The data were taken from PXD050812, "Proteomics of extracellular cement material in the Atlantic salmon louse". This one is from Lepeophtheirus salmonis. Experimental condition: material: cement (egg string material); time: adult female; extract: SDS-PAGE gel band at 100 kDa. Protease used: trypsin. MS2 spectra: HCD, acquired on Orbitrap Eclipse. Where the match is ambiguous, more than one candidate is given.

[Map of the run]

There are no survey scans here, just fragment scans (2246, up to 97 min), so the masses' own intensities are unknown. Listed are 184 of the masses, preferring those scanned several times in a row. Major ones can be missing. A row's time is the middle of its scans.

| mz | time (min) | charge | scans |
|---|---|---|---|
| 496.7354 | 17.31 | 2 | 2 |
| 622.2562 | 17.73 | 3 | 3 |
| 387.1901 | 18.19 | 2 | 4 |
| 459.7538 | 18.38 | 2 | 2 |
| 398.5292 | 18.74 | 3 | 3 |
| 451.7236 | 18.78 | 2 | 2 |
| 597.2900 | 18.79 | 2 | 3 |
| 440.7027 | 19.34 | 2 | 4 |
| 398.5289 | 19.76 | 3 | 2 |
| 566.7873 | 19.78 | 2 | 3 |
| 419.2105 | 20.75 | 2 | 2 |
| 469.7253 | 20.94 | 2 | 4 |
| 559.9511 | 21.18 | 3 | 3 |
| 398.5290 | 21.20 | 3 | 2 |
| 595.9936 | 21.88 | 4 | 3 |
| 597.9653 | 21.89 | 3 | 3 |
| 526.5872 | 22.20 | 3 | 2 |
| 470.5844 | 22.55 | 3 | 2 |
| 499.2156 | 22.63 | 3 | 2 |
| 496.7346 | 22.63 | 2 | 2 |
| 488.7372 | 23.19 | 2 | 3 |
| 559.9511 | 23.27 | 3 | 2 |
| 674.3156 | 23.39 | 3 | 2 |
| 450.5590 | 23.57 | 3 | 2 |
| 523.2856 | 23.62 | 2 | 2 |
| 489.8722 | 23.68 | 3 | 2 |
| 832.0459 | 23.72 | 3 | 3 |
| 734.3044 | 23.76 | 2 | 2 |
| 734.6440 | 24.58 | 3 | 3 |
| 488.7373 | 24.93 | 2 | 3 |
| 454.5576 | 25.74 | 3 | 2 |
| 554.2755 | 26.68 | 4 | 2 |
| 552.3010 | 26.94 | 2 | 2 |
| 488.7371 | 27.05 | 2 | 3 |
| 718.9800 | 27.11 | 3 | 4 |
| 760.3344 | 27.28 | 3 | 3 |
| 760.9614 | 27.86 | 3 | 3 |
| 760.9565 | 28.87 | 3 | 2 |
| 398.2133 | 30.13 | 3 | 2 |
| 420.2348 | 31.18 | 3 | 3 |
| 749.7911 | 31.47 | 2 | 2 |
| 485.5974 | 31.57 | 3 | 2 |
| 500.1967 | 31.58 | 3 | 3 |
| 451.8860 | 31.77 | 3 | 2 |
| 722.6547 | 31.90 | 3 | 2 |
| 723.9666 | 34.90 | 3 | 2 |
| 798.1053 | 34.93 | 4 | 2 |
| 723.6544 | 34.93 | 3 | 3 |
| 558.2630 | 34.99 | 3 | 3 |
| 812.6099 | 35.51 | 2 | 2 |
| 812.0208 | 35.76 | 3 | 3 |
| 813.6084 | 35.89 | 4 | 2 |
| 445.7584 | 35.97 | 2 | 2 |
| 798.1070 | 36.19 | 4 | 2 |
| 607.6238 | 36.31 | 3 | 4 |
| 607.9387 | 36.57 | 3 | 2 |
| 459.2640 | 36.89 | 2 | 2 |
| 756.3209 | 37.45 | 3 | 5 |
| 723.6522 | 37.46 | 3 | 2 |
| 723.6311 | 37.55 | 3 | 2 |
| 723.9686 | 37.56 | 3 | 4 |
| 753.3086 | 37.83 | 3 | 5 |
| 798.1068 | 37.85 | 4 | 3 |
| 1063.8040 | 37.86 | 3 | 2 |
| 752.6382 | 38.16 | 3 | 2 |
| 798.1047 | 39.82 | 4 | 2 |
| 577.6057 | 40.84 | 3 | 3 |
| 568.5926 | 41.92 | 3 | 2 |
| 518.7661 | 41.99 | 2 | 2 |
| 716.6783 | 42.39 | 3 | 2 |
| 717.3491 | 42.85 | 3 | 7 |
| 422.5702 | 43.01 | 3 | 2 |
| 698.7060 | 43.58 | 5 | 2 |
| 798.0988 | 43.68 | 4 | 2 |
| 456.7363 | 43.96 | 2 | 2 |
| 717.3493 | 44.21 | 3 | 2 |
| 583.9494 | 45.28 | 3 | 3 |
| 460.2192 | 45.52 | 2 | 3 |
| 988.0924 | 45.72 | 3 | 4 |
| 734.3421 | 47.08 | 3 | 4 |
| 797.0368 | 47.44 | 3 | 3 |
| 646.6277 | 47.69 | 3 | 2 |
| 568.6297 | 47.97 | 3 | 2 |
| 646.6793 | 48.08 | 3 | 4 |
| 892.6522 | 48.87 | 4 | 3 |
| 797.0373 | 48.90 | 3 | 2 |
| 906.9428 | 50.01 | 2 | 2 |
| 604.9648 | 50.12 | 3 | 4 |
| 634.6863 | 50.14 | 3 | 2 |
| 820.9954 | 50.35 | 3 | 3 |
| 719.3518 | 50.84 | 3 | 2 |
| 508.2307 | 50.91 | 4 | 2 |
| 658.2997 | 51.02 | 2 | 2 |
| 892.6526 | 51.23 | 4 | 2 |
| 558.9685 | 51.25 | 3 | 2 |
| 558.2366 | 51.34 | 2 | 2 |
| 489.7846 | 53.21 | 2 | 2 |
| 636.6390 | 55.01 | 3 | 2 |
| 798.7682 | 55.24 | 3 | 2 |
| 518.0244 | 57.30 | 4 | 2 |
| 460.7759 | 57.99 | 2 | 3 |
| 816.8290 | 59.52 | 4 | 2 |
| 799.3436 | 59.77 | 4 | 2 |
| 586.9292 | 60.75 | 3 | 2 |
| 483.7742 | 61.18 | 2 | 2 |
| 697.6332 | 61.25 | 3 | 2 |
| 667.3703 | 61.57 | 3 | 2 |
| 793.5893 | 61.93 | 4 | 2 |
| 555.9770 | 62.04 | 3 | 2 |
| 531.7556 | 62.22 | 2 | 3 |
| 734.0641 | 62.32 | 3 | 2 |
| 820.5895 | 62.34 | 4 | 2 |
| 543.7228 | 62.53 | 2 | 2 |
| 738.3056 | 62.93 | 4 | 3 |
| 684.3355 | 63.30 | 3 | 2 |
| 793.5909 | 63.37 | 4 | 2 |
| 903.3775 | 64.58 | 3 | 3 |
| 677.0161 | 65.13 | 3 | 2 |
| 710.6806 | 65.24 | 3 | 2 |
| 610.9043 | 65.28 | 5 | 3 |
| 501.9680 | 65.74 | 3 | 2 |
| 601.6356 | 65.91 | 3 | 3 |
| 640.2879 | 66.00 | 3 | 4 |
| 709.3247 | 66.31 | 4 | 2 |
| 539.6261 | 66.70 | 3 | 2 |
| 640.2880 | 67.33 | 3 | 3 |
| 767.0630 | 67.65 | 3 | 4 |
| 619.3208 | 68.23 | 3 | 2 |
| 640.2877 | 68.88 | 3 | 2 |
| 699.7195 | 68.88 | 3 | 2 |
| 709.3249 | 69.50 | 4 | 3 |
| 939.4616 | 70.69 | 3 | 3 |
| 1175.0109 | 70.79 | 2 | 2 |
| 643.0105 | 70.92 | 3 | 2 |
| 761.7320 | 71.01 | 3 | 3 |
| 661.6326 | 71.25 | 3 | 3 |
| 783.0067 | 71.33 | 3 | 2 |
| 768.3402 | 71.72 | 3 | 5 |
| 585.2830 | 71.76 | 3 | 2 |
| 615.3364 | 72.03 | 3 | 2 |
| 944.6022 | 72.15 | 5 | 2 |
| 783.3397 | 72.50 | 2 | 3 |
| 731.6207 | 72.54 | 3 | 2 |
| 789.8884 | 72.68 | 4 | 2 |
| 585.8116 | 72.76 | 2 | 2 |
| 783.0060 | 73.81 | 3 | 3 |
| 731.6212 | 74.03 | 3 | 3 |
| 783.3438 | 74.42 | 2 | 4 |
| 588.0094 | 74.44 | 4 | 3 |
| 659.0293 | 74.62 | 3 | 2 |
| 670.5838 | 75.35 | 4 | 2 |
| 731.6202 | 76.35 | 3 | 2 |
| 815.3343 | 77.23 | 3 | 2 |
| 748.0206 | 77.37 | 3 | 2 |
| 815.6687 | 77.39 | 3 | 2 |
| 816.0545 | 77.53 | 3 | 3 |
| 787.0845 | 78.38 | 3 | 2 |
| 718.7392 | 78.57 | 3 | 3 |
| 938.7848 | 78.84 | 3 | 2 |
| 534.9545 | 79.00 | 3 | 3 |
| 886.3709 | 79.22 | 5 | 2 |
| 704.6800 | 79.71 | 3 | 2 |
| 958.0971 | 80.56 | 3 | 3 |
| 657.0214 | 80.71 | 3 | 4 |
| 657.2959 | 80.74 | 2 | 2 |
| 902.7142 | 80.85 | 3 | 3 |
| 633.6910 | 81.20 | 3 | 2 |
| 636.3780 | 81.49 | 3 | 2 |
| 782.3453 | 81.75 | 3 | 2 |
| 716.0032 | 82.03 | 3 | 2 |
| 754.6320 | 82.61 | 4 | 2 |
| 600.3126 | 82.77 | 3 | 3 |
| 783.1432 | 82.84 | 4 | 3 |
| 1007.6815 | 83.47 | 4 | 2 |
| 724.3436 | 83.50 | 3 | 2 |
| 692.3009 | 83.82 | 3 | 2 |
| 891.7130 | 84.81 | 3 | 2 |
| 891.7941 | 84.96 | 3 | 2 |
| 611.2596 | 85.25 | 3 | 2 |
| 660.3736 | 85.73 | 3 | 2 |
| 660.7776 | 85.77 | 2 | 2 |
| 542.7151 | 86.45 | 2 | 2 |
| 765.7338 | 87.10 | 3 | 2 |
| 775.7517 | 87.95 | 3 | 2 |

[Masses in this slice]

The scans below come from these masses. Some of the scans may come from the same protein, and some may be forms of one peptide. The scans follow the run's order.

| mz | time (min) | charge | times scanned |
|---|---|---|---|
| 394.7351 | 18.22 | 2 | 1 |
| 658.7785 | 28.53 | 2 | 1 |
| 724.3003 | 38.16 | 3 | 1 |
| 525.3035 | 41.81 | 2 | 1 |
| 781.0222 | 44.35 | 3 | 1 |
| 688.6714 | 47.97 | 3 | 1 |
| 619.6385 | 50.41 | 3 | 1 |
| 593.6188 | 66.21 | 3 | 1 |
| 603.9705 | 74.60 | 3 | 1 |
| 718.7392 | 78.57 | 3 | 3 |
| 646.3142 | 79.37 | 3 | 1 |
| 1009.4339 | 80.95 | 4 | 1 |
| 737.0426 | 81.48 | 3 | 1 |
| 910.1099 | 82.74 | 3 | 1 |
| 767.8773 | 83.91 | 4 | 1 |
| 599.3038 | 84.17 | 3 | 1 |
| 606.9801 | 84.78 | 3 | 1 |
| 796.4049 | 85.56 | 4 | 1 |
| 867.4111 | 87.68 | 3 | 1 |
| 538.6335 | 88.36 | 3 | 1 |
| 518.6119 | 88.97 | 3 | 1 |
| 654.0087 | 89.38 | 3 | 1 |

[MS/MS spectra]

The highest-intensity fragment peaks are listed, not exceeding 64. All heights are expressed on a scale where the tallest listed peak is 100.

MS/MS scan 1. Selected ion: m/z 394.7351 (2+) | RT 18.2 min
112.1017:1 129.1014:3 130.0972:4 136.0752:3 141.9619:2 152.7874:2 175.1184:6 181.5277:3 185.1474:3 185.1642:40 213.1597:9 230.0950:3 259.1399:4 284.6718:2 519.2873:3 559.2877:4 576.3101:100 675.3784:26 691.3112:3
Best match: IVGGSVTR
Reliability: 99%
Also possible: none
From: SVH1 (LSAA_10003, A0A7R8CX41)
Annotation:
y1+	175.1184
y5+	519.2873
y6+	576.3101
y7+	675.3784
b2+	213.1597
y2-NH3+	259.1399
y6-NH3+	559.2877
a2+	185.1642

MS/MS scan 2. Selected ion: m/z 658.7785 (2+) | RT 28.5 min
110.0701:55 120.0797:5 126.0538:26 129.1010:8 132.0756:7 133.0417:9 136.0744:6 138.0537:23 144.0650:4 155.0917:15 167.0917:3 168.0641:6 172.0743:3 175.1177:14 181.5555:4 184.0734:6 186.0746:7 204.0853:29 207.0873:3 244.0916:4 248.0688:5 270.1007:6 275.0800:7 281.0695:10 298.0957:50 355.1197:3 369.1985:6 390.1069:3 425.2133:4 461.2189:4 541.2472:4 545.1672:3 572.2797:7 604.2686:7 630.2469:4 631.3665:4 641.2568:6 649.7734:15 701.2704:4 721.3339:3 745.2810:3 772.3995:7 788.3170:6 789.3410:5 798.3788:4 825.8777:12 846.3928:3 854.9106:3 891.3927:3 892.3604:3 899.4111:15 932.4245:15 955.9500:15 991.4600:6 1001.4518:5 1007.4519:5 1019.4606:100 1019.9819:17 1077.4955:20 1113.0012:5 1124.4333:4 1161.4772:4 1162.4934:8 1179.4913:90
Best match: HC(cam)SC(cam)LSFSYR
Reliability: 99%
Also possible: none
From: SVH1 (LSAA_10003, A0A7R8CX41)
Annotation:
y1+	175.1177
y3+	425.2133
y4+	572.2797
y6+	772.3995
y7+	932.4245
y8+	1019.4606
y9+	1179.4913
b2+	298.0957
b4+	545.1672
b6+	745.2810
b7+	892.3604
y8-H2O+	1001.4518
y9-H2O+	1161.4772
b9-H2O+	1124.4333
a2+	270.1007
precursor-H2O++	649.7734
internal-C(cam)S	248.0688
imm H	110.0701
imm F	120.0797
imm C(cam)	133.0417
imm Y	136.0744

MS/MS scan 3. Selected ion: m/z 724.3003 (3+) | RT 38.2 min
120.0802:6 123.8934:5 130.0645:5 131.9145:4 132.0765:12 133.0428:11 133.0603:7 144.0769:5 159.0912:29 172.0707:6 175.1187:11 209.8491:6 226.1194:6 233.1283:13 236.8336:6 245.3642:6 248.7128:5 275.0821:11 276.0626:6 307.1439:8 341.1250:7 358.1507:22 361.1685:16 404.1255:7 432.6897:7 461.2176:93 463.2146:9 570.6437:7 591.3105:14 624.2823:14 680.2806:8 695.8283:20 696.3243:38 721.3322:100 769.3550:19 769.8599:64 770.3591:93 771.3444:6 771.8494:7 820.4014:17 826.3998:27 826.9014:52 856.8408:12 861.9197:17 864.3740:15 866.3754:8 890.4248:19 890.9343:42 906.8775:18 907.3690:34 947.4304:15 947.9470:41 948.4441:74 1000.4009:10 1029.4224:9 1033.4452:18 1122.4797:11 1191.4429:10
Best match: unidentified
Several fragments fit a peptide of similar m/z: NGWTGRDC(cam)NEC(cam)VPYPGC(cam)K (3+), giving b2+ 172.0707, y2+ 307.1439, b3+ 358.1507, y4+ 461.2176, y5+ 624.2823, y6+ 721.3322, y7+ 820.4014

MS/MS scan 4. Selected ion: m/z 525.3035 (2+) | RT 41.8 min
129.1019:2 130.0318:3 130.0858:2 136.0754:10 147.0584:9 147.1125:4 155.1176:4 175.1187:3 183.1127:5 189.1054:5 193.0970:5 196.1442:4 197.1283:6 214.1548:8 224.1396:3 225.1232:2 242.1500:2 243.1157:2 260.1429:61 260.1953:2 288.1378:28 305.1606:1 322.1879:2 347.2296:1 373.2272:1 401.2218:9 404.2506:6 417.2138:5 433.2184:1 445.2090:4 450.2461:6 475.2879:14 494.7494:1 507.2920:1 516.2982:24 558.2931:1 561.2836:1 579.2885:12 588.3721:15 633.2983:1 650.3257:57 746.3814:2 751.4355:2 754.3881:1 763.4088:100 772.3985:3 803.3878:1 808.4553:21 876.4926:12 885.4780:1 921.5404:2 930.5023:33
Best match: QLGYLAGSIK
Reliability: 99%
Also possible: none
From: SVH1 (LSAA_10003, A0A7R8CX41)
Annotation:
y1+	147.1125
y2+	260.1953
y3+	347.2296
y4+	404.2506
y5+	475.2879
y6+	588.3721
y7+	751.4355
y8+	808.4553
y9+	921.5404
b2+	242.1500
y1-H2O+	129.1019
y1-NH3+	130.0858
b2-H2O+	224.1396
b2-NH3+	225.1232
b4-NH3+	445.2090
b5-NH3+	558.2931
b8-H2O+	772.3985
b9-H2O+	885.4780
a2+	214.1548
precursor-H2O++	516.2982
imm Y	136.0754

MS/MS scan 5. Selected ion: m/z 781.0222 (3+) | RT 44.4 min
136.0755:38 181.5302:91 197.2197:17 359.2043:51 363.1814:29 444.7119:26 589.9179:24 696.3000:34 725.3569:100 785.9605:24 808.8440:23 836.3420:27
Best match: GGSGEYERPPPYYYPGPDPSR
Reliability: 60%
Also possible: none
From: Prominin1Alike [Acyrthosiphon pisum] (A0A0K2T7V4), if the peptide is right
Annotation:
y3+	359.2043
y7+	725.3569
y7++	363.1814
y8++	444.7119
b8+	836.3420
b14++	808.8440
imm Y	136.0755

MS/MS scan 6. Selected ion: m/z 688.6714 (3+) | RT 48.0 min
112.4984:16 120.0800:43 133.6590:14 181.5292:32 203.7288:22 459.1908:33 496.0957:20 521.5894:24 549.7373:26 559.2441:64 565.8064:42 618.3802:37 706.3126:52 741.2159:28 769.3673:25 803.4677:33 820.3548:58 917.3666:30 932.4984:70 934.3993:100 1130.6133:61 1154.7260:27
Best match: RADTDFNNPTENAISAVTK
Reliability: 90%
Also possible: none
From: Importin 5 [Apis florea] (Ipo5, A0A0K2VEK9)
Annotation:
y6+	618.3802
y8+	803.4677
y9+	932.4984
y11+	1130.6133
y11++	565.8064
b5+	559.2441
b6+	706.3126
b7+	820.3548
b8+	934.3993
b8-NH3+	917.3666
b8-NH3++	459.1908
imm F	120.0800

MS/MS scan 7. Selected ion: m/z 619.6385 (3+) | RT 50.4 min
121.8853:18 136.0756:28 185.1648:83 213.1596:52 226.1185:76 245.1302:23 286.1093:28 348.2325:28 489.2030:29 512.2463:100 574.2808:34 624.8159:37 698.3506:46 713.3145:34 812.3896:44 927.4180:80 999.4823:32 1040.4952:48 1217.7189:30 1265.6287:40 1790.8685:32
Best match: VIYSEPQIDNSVYSSR
Reliability: 90%
Also possible: none
From: Prominin1Alike [Acyrthosiphon pisum] (A0A0K2T7V4)
Annotation:
y4+	512.2463
y6+	698.3506
y7+	812.3896
y8+	927.4180
y9+	1040.4952
b2+	213.1596
b5-H2O+	574.2808
a2+	185.1648
a3+	348.2325
internal-PQ	226.1185
imm Y	136.0756

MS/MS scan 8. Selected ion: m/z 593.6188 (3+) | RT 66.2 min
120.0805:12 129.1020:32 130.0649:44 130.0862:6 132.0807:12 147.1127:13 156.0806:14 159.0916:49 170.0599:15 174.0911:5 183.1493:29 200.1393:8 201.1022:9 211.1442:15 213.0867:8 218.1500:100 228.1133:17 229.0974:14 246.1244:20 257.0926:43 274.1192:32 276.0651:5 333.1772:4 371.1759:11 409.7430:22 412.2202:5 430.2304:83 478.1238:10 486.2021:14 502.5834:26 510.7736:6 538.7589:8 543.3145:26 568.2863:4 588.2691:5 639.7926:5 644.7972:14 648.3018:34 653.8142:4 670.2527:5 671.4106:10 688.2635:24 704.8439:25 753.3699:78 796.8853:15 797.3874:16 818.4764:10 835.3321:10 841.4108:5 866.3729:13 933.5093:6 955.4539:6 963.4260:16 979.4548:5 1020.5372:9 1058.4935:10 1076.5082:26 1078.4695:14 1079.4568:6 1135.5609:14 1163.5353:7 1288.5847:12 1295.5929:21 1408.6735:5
Best match: WSPLC(cam)DSDFKIPDAK
Reliability: 99%
Also possible: none
From: SVH1 (LSAA_10003, A0A7R8CX41)
Annotation:
y1+	147.1127
y2+	218.1500
y3+	333.1772
y4+	430.2304
y5+	543.3145
y6+	671.4106
y7+	818.4764
y7++	409.7430
y8+	933.5093
y9+	1020.5372
y9++	510.7736
y10+	1135.5609
y10++	568.2863
y11+	1295.5929
y11++	648.3018
y12+	1408.6735
y12++	704.8439
y13++	753.3699
y13+++	502.5834
y14++	796.8853
b2+	274.1192
b3+	371.1759
y1-H2O+	129.1020
y1-NH3+	130.0862
y2-H2O+	200.1393
y4-H2O+	412.2202
y11-NH3++	639.7926
a2+	246.1244
internal-PL-CO	183.1493
internal-PL	211.1442
internal-PD	213.0867
internal-C(cam)D	276.0651
internal-C(cam)DSD	478.1238
internal-PLC(cam)D	486.2021
internal-PLC(cam)DSD	688.2635
imm F	120.0805
imm W	159.0916
y14++ M+1	797.3874

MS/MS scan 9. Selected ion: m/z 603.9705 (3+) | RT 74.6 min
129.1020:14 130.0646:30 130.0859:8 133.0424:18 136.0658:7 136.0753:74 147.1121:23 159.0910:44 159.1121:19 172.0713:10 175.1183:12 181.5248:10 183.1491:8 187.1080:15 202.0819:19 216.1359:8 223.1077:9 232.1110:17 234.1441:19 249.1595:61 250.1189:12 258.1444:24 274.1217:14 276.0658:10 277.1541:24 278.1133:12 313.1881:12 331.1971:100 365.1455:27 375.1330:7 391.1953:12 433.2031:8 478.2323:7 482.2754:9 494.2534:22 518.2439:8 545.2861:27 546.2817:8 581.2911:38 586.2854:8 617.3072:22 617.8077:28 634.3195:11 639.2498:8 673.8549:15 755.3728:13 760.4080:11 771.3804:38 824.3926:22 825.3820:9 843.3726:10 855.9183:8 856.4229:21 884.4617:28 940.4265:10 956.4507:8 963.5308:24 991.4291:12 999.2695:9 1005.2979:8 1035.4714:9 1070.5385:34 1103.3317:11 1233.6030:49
Best match: VSNYIYWIHENLMK
Reliability: 99%
Also possible: none
From: SVH1 (LSAA_10003, A0A7R8CX41)
Annotation:
y1+	147.1121
y5+	634.3195
y6+	771.3804
y7+	884.4617
y8+	1070.5385
y9+	1233.6030
y9++	617.3072
y10++	673.8549
y11++	755.3728
y13++	855.9183
b2+	187.1080
y1-H2O+	129.1020
y1-NH3+	130.0859
a2+	159.1121
internal-SNY	365.1455
internal-NYI	391.1953
imm Y	136.0753
imm W	159.0910
y9++ M+1	617.8077

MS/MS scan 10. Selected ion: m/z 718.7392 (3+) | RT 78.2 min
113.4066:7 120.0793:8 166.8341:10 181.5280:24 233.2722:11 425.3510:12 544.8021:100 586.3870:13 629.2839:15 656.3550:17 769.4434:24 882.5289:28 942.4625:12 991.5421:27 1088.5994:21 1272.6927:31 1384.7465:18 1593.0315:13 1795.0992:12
Best match: TTKLDPILPSPPFESASLLK
Reliability: 90%
Also possible: none
From: SVH1 (LSAA_10003, A0A7R8CX41)
Annotation:
y9+	991.5421
y10+	1088.5994
y10++	544.8021
y12+	1272.6927
b6+	656.3550
b7+	769.4434
b8+	882.5289
imm F	120.0793

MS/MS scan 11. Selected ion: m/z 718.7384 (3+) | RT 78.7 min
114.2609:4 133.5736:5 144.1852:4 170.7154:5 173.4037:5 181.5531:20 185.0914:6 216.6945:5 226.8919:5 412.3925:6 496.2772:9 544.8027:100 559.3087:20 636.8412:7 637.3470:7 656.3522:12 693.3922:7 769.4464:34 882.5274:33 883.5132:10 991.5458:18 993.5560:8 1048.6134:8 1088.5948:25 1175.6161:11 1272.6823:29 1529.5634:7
Same precursor as scan 10. The peaks in common include scan 10's b6+, b7+, b8+, y9+, y10+, y10++ and y12+.
Best match: TTKLDPILPSPPFESASLLK
Reliability: 90%
Also possible: none
From: SVH1 (LSAA_10003, A0A7R8CX41)
Annotation:
y9+	991.5458
y9++	496.2772
y10+	1088.5948
y10++	544.8027
y11+	1175.6161
y12+	1272.6823
y12++	636.8412
y13++	693.3922
b5+	559.3087
b6+	656.3522
b7+	769.4464
b8+	882.5274
b2-H2O+	185.0914
b10-H2O+	1048.6134
y12++ M+1	637.3470

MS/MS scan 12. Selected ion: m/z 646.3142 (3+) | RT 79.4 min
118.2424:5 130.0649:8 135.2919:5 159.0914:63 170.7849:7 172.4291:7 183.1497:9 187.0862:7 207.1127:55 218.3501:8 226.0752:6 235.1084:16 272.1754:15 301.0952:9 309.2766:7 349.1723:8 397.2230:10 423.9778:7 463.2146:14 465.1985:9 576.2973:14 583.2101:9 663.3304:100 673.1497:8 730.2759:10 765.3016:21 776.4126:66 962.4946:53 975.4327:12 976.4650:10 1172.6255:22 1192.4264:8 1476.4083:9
Best match: SFETGNEPLWISLNSDK
Reliability: 99%
Also possible: none
From: SVH1 (LSAA_10003, A0A7R8CX41)
Annotation:
y3+	349.1723
y4+	463.2146
y5+	576.2973
y6+	663.3304
y7+	776.4126
y8+	962.4946
y10+	1172.6255
b2+	235.1084
b4+	465.1985
b7+	765.3016
b9+	975.4327
a2+	207.1127
internal-PLW	397.2230
imm W	159.0914

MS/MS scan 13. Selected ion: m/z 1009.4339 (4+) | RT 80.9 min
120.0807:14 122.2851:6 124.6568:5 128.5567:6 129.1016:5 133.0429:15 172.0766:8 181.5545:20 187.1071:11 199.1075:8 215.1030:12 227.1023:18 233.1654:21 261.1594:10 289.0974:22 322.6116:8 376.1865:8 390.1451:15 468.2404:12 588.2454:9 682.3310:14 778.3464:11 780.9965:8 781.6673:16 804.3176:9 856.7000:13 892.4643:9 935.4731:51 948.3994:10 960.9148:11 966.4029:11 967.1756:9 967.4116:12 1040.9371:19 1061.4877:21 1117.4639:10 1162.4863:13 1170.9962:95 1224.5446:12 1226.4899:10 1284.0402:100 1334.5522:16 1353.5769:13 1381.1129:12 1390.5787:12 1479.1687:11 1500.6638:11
Best match: FLDSGEETSIC(cam)QTPEPYC(cam)GPEHFEC(cam)EPGVC(cam)IFSR
Reliability: 90%
Also possible: none
From: SVH1 (LSAA_10003, A0A7R8CX41)
Annotation:
y5+	682.3310
y8+	935.4731
y8++	468.2404
y10+	1224.5446
y11+	1353.5769
y12+	1500.6638
y16++	960.9148
y17++	1040.9371
y19++	1170.9962
y19+++	780.9965
y21++	1284.0402
y22++	1334.5522
b2+	261.1594
b3+	376.1865
b9+	966.4029
y19-NH3++	1162.4863
b9-H2O+	948.3994
b10-H2O+	1061.4877
a2+	233.1654
internal-TP	199.1075
internal-PE	227.1023
internal-C(cam)Q	289.0974
internal-C(cam)QT	390.1451
imm F	120.0807
imm C(cam)	133.0429
b9+ M+1	967.4116

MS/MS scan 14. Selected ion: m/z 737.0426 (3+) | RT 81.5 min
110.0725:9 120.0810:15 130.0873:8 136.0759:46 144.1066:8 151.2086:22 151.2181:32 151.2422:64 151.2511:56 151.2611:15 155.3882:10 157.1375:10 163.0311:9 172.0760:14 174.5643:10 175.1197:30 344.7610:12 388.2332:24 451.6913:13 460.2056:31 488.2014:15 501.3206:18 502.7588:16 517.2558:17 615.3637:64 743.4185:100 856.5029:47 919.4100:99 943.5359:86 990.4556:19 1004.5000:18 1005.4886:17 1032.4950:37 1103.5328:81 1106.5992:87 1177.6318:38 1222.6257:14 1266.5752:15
Best match: AWRDEFNIAYSLQNINVR
Reliability: 99%
Also possible: none
From: Prominin1Alike [Acyrthosiphon pisum] (A0A0K2T7V4)
Annotation:
y1+	175.1197
y3+	388.2332
y4+	501.3206
y5+	615.3637
y6+	743.4185
y7+	856.5029
y8+	943.5359
y9+	1106.5992
y10+	1177.6318
b7+	919.4100
b7++	460.2056
b8+	1032.4950
b9+	1103.5328
b7-NH3++	451.6913
a8+	1004.5000
imm F	120.0810
imm Y	136.0759

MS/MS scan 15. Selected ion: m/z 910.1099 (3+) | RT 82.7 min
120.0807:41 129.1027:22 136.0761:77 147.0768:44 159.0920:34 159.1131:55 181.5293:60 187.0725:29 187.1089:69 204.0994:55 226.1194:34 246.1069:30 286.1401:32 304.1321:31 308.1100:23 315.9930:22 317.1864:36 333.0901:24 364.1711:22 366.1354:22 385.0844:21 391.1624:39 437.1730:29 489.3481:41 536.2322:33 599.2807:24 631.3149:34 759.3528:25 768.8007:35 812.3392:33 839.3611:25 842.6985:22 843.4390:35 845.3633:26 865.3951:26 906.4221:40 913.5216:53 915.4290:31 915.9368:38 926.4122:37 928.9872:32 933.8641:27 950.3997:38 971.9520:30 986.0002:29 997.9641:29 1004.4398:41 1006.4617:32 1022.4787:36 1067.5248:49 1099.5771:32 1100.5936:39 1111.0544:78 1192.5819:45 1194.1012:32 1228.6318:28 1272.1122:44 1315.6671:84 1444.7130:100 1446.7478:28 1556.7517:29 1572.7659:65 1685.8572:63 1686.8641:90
Best match: VSGTYSYDAVLQESEWNYFTLKK
Reliability: 99%
Also possible: none
From: SVH1 (LSAA_10003, A0A7R8CX41)
Annotation:
y4+	489.3481
y7+	913.5216
y8+	1099.5771
y9+	1228.6318
y10+	1315.6671
y11+	1444.7130
y12+	1572.7659
y13+	1685.8572
y13++	843.4390
y16++	986.0002
y17++	1067.5248
y18++	1111.0544
y19++	1192.5819
b2+	187.1089
y1-H2O+	129.1027
b3-H2O+	226.1194
a2+	159.1131
internal-DA	187.0725
internal-SGT	246.1069
internal-DAV	286.1401
imm F	120.0807
imm Y	136.0761
imm W	159.0920
y13+ M+1	1686.8641

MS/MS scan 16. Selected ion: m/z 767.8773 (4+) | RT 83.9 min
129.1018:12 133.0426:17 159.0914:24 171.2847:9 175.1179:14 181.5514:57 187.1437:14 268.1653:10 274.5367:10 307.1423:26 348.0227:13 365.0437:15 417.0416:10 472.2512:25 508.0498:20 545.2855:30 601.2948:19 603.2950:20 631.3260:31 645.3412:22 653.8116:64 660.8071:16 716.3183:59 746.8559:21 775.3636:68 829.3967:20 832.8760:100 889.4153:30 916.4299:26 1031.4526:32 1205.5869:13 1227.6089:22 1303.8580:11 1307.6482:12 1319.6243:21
Best match: KYPNKYESIIATLC(cam)ENLDSLDEPEAR
Reliability: 90%
Also possible: none
From: AP complex subunit beta (A0A0K2UUH0)
Annotation:
y1+	175.1179
y4+	472.2512
y5+	601.2948
y6+	716.3183
y7+	829.3967
y8+	916.4299
y9+	1031.4526
b11-H2O++	645.3412
imm C(cam)	133.0426

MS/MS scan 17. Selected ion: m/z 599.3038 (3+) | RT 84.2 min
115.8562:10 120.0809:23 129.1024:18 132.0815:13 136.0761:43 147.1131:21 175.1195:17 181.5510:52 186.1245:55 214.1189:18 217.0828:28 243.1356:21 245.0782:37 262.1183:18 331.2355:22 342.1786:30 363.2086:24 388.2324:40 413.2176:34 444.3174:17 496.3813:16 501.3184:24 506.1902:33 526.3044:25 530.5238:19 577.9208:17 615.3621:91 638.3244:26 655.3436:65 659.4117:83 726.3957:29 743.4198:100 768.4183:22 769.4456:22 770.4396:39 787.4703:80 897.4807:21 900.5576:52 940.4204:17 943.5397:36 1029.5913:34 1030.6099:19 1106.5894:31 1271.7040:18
Relative to scan 14, this peptide measures about 413.22 Da lighter. Recurring here: that scan's y1+, y3+, y4+, y5+, y6+, y8+ and y9+. Shifted by that mass: scan 14's b7+ to 506.1902 (b4+ here).
Best match: DEFNIAYSLQNINVR
Reliability: 99%
Also possible: none
From: Prominin1Alike [Acyrthosiphon pisum] (A0A0K2T7V4)
Annotation:
y1+	175.1195
y3+	388.2324
y4+	501.3184
y5+	615.3621
y6+	743.4198
y8+	943.5397
y9+	1106.5894
b2+	245.0782
b4+	506.1902
b8+	940.4204
y6-NH3+	726.3957
a2+	217.0828
imm F	120.0809
imm Y	136.0761
Further peaks fit a co-eluting peptide: NVQALEIELQSQLALK (3+), giving y1+ 147.1131, b2+ 214.1189, y3+ 331.2355, b3+ 342.1786, b4+ 413.2176, y4+ 444.3174, b5+ 526.3044, b6+ 655.3436, y6+ 659.4117, y7+ 787.4703, y8+ 900.5576

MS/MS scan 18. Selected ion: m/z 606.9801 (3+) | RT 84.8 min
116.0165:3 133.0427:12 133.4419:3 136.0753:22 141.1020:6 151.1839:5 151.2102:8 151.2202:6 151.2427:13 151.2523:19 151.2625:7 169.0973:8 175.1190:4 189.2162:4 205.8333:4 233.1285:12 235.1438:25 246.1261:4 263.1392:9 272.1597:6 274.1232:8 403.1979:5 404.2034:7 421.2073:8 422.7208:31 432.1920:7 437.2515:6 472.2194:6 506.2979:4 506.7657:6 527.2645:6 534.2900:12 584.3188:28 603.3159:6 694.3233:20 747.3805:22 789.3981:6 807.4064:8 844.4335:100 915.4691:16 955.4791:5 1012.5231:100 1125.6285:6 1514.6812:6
Best match: YVSAIC(cam)LPAPYFVYR
Reliability: 99%
Also possible: none
From: SVH1 (LSAA_10003, A0A7R8CX41)
Annotation:
y1+	175.1190
y3+	437.2515
y4+	584.3188
y5+	747.3805
y6+	844.4335
y6++	422.7208
y7+	915.4691
y8+	1012.5231
y8++	506.7657
b2+	263.1392
b4+	421.2073
b5+	534.2900
b6+	694.3233
b7+	807.4064
b4-H2O+	403.1979
b7-H2O+	789.3981
a2+	235.1438
a5+	506.2979
internal-PA-CO	141.1020
internal-PA	169.0973
internal-IC(cam)-CO	246.1261
internal-SAI	272.1597
internal-IC(cam)	274.1232
internal-SAIC(cam)	432.1920
imm C(cam)	133.0427
imm Y	136.0753

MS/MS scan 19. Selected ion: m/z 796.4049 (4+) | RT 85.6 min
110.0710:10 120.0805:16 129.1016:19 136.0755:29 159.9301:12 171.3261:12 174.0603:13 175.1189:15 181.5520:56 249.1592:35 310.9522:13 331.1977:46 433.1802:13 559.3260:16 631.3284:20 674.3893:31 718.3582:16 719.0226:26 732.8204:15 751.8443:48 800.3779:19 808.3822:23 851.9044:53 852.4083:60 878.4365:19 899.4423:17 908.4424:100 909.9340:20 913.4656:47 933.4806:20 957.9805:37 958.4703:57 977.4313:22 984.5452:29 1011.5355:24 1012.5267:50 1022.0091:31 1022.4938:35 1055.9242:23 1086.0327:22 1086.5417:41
Best match: KPTDTQELVQQVLSLATQDSDNPDLRDR
Reliability: 90%
Also possible: none
From: AP complex subunit beta (A0A0K2UUH0)
Annotation:
y1+	175.1189
y4+	559.3260
y13++	751.8443
y14++	808.3822
y15++	851.9044
y16++	908.4424
y17++	957.9805
y18++	1022.0091
y19++	1086.0327
b7+	800.3779
b8+	913.4656
b9+	1012.5267
y16-H2O++	899.4423
y15++ M+1	852.4083
y19++ M+1	1086.5417

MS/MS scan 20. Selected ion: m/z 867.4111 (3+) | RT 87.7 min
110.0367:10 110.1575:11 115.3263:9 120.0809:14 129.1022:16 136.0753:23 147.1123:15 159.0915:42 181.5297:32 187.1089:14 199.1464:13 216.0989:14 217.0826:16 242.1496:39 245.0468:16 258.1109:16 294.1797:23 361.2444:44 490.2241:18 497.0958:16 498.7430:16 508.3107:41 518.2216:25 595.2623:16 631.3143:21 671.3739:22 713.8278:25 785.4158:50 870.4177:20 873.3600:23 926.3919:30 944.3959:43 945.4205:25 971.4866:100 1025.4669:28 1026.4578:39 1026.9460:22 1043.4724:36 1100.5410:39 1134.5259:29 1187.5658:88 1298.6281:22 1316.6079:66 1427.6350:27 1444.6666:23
Relative to scan 15, this peptide measures about 128.10 Da lighter. Recurring here: scan 15's b2+. Shifted by that mass: that scan's y4+ to 361.2444 (y3+ here), y7+ to 785.4158 (y6+ here), y8+ to 971.4866 (y7+ here), y9+ to 1100.5410 (y8+ here), y10+ to 1187.5658 (y9+ here).
Best match: VSGTYSYDAVLQESEWNYFTLK
Reliability: 99%
Also possible: none
From: SVH1 (LSAA_10003, A0A7R8CX41)
Annotation:
y1+	147.1123
y3+	361.2444
y4+	508.3107
y5+	671.3739
y6+	785.4158
y7+	971.4866
y8+	1100.5410
y9+	1187.5658
y10+	1316.6079
y11+	1444.6666
b2+	187.1089
b6+	595.2623
b8+	873.3600
b9+	944.3959
b10+	1043.4724
y1-H2O+	129.1022
y11-NH3+	1427.6350
y11-H2O++	713.8278
b5-H2O+	490.2241
b9-H2O+	926.3919
b10-H2O+	1025.4669
internal-ES	217.0826
internal-LQ	242.1496
imm F	120.0809
imm Y	136.0753
imm W	159.0915

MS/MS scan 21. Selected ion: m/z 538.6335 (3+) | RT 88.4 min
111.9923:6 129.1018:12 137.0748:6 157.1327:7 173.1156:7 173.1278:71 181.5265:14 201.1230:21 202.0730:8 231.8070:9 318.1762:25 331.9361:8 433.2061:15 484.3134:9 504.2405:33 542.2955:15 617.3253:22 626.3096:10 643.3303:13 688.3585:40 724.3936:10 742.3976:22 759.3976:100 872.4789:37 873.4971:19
Best match: SLSALGNVIAALADGNK
Reliability: 99%
Also possible: none
From: Kinesin-like protein (kinesin1, A0A0K2SWZ0)
Annotation:
y3+	318.1762
y4+	433.2061
y5+	504.2405
y6+	617.3253
y7+	688.3585
y8+	759.3976
y9+	872.4789
b2+	201.1230
b7+	643.3303
b8+	742.3976
y1-H2O+	129.1018
b7-NH3+	626.3096
b8-H2O+	724.3936
a2+	173.1278

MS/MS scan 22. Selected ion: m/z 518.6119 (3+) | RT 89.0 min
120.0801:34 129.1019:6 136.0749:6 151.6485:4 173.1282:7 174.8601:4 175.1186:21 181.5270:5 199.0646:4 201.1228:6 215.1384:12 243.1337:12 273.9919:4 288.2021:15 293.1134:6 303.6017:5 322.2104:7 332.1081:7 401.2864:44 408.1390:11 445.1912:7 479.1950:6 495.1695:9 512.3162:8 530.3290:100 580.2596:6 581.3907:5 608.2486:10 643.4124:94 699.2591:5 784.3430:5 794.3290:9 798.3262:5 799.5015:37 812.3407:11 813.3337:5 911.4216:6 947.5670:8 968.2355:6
Best match: LSDEYFGVLEILR
Reliability: 99%
Also possible: none
From: SVH1 (LSAA_10003, A0A7R8CX41)
Annotation:
y1+	175.1186
y2+	288.2021
y3+	401.2864
y4+	530.3290
y5+	643.4124
y5++	322.2104
y7+	799.5015
b2+	201.1228
b4+	445.1912
b5+	608.2486
b7+	812.3407
y4-H2O+	512.3162
b7-H2O+	794.3290
a2+	173.1282
a5+	580.2596
internal-LE-CO	215.1384
internal-LE	243.1337
internal-EY	293.1134
internal-SDE	332.1081
internal-DEY	408.1390
internal-SDEY	495.1695
imm F	120.0801
imm Y	136.0749

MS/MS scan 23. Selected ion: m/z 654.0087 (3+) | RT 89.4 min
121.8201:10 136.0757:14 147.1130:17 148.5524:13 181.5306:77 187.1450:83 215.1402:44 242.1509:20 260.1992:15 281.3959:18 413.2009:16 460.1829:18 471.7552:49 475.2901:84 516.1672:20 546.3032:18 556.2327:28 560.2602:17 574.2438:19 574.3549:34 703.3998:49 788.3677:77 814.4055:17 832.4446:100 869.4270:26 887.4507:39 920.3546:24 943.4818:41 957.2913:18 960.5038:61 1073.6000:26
Best match: TLEESLDVLQEEVSQLK
Reliability: 99%
Also possible: none
From: Kinesin-like protein (kinesin1, A0A0K2SWZ0)
Annotation:
y1+	147.1130
y2+	260.1992
y4+	475.2901
y5+	574.3549
y6+	703.3998
y7+	832.4446
y8+	960.5038
y9+	1073.6000
b2+	215.1402
b5+	560.2602
b7+	788.3677
b8+	887.4507
y8-NH3+	943.4818
y8-H2O++	471.7552
b8-H2O+	869.4270
a2+	187.1450
internal-LQ	242.1509

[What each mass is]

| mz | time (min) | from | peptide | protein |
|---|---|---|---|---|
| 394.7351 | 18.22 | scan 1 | IVGGSVTR | SVH1 (A0A7R8CX41) |
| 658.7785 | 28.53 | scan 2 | HC(cam)SC(cam)LSFSYR | SVH1 (A0A7R8CX41) |
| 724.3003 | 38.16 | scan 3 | unlabelled | - |
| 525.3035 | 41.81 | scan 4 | QLGYLAGSIK | SVH1 (A0A7R8CX41) |
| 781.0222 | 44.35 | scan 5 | GGSGEYERPPPYYYPGPDPSR (uncertain) | Prominin1Alike [Acyrthosiphon pisum] (A0A0K2T7V4), if the peptide is right |
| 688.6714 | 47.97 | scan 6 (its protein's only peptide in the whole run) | RADTDFNNPTENAISAVTK | Ipo5 (rests on one peptide) |
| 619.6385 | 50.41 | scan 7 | VIYSEPQIDNSVYSSR | Prominin1Alike [Acyrthosiphon pisum] (A0A0K2T7V4) |
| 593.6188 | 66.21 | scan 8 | WSPLC(cam)DSDFKIPDAK | SVH1 (A0A7R8CX41) |
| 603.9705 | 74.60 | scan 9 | VSNYIYWIHENLMK | SVH1 (A0A7R8CX41) |
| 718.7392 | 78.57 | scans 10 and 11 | TTKLDPILPSPPFESASLLK | SVH1 (A0A7R8CX41) |
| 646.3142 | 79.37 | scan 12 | SFETGNEPLWISLNSDK | SVH1 (A0A7R8CX41) |
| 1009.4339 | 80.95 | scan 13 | FLDSGEETSIC(cam)QTPEPYC(cam)GPEHFEC(cam)EPGVC(cam)IFSR | SVH1 (A0A7R8CX41) |
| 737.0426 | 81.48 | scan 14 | AWRDEFNIAYSLQNINVR | Prominin1Alike [Acyrthosiphon pisum] (A0A0K2T7V4) |
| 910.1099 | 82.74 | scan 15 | VSGTYSYDAVLQESEWNYFTLKK | SVH1 (A0A7R8CX41) |
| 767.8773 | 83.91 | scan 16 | KYPNKYESIIATLC(cam)ENLDSLDEPEAR | AP complex subunit beta (A0A0K2UUH0) |
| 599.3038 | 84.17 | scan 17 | DEFNIAYSLQNINVR | Prominin1Alike [Acyrthosiphon pisum] (A0A0K2T7V4) |
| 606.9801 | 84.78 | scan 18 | YVSAIC(cam)LPAPYFVYR | SVH1 (A0A7R8CX41) |
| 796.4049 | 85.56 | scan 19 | KPTDTQELVQQVLSLATQDSDNPDLRDR | AP complex subunit beta (A0A0K2UUH0) |
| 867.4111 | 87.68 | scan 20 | VSGTYSYDAVLQESEWNYFTLK | SVH1 (A0A7R8CX41) |
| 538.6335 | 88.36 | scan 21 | SLSALGNVIAALADGNK | kinesin1 |
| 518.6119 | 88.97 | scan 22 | LSDEYFGVLEILR | SVH1 (A0A7R8CX41) |
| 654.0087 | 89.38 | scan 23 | TLEESLDVLQEEVSQLK | kinesin1 |

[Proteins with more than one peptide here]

- Scans 1, 2, 4, 8, 9, 10, 11, 12, 13, 15, 18, 20 and 22: 12 peptides of SVH1 (LSAA_10003, A0A7R8CX41). These scans cover residues 428-461, 520-529, 541-563, 622-631, 755-767, 771-785, 808-824, 865-884, 913-920, 1023-1037 and 1154-1167 of its 1170 residues.
- Scans 7, 14 and 17: 3 peptides of Prominin1Alike [Acyrthosiphon pisum] (A0A0K2T7V4). These scans cover residues 59-74 and 613-630 of its 1001 residues. Scan 5 may belong here too.
- Scans 16 and 19: 2 peptides of AP complex subunit beta (A0A0K2UUH0). These scans cover residues 421-446 and 496-523 of its 908 residues.
- Scans 21 and 23: 2 peptides of Kinesin-like protein (kinesin1, A0A0K2SWZ0). These scans cover residues 276-292 and 682-698 of its 980 residues.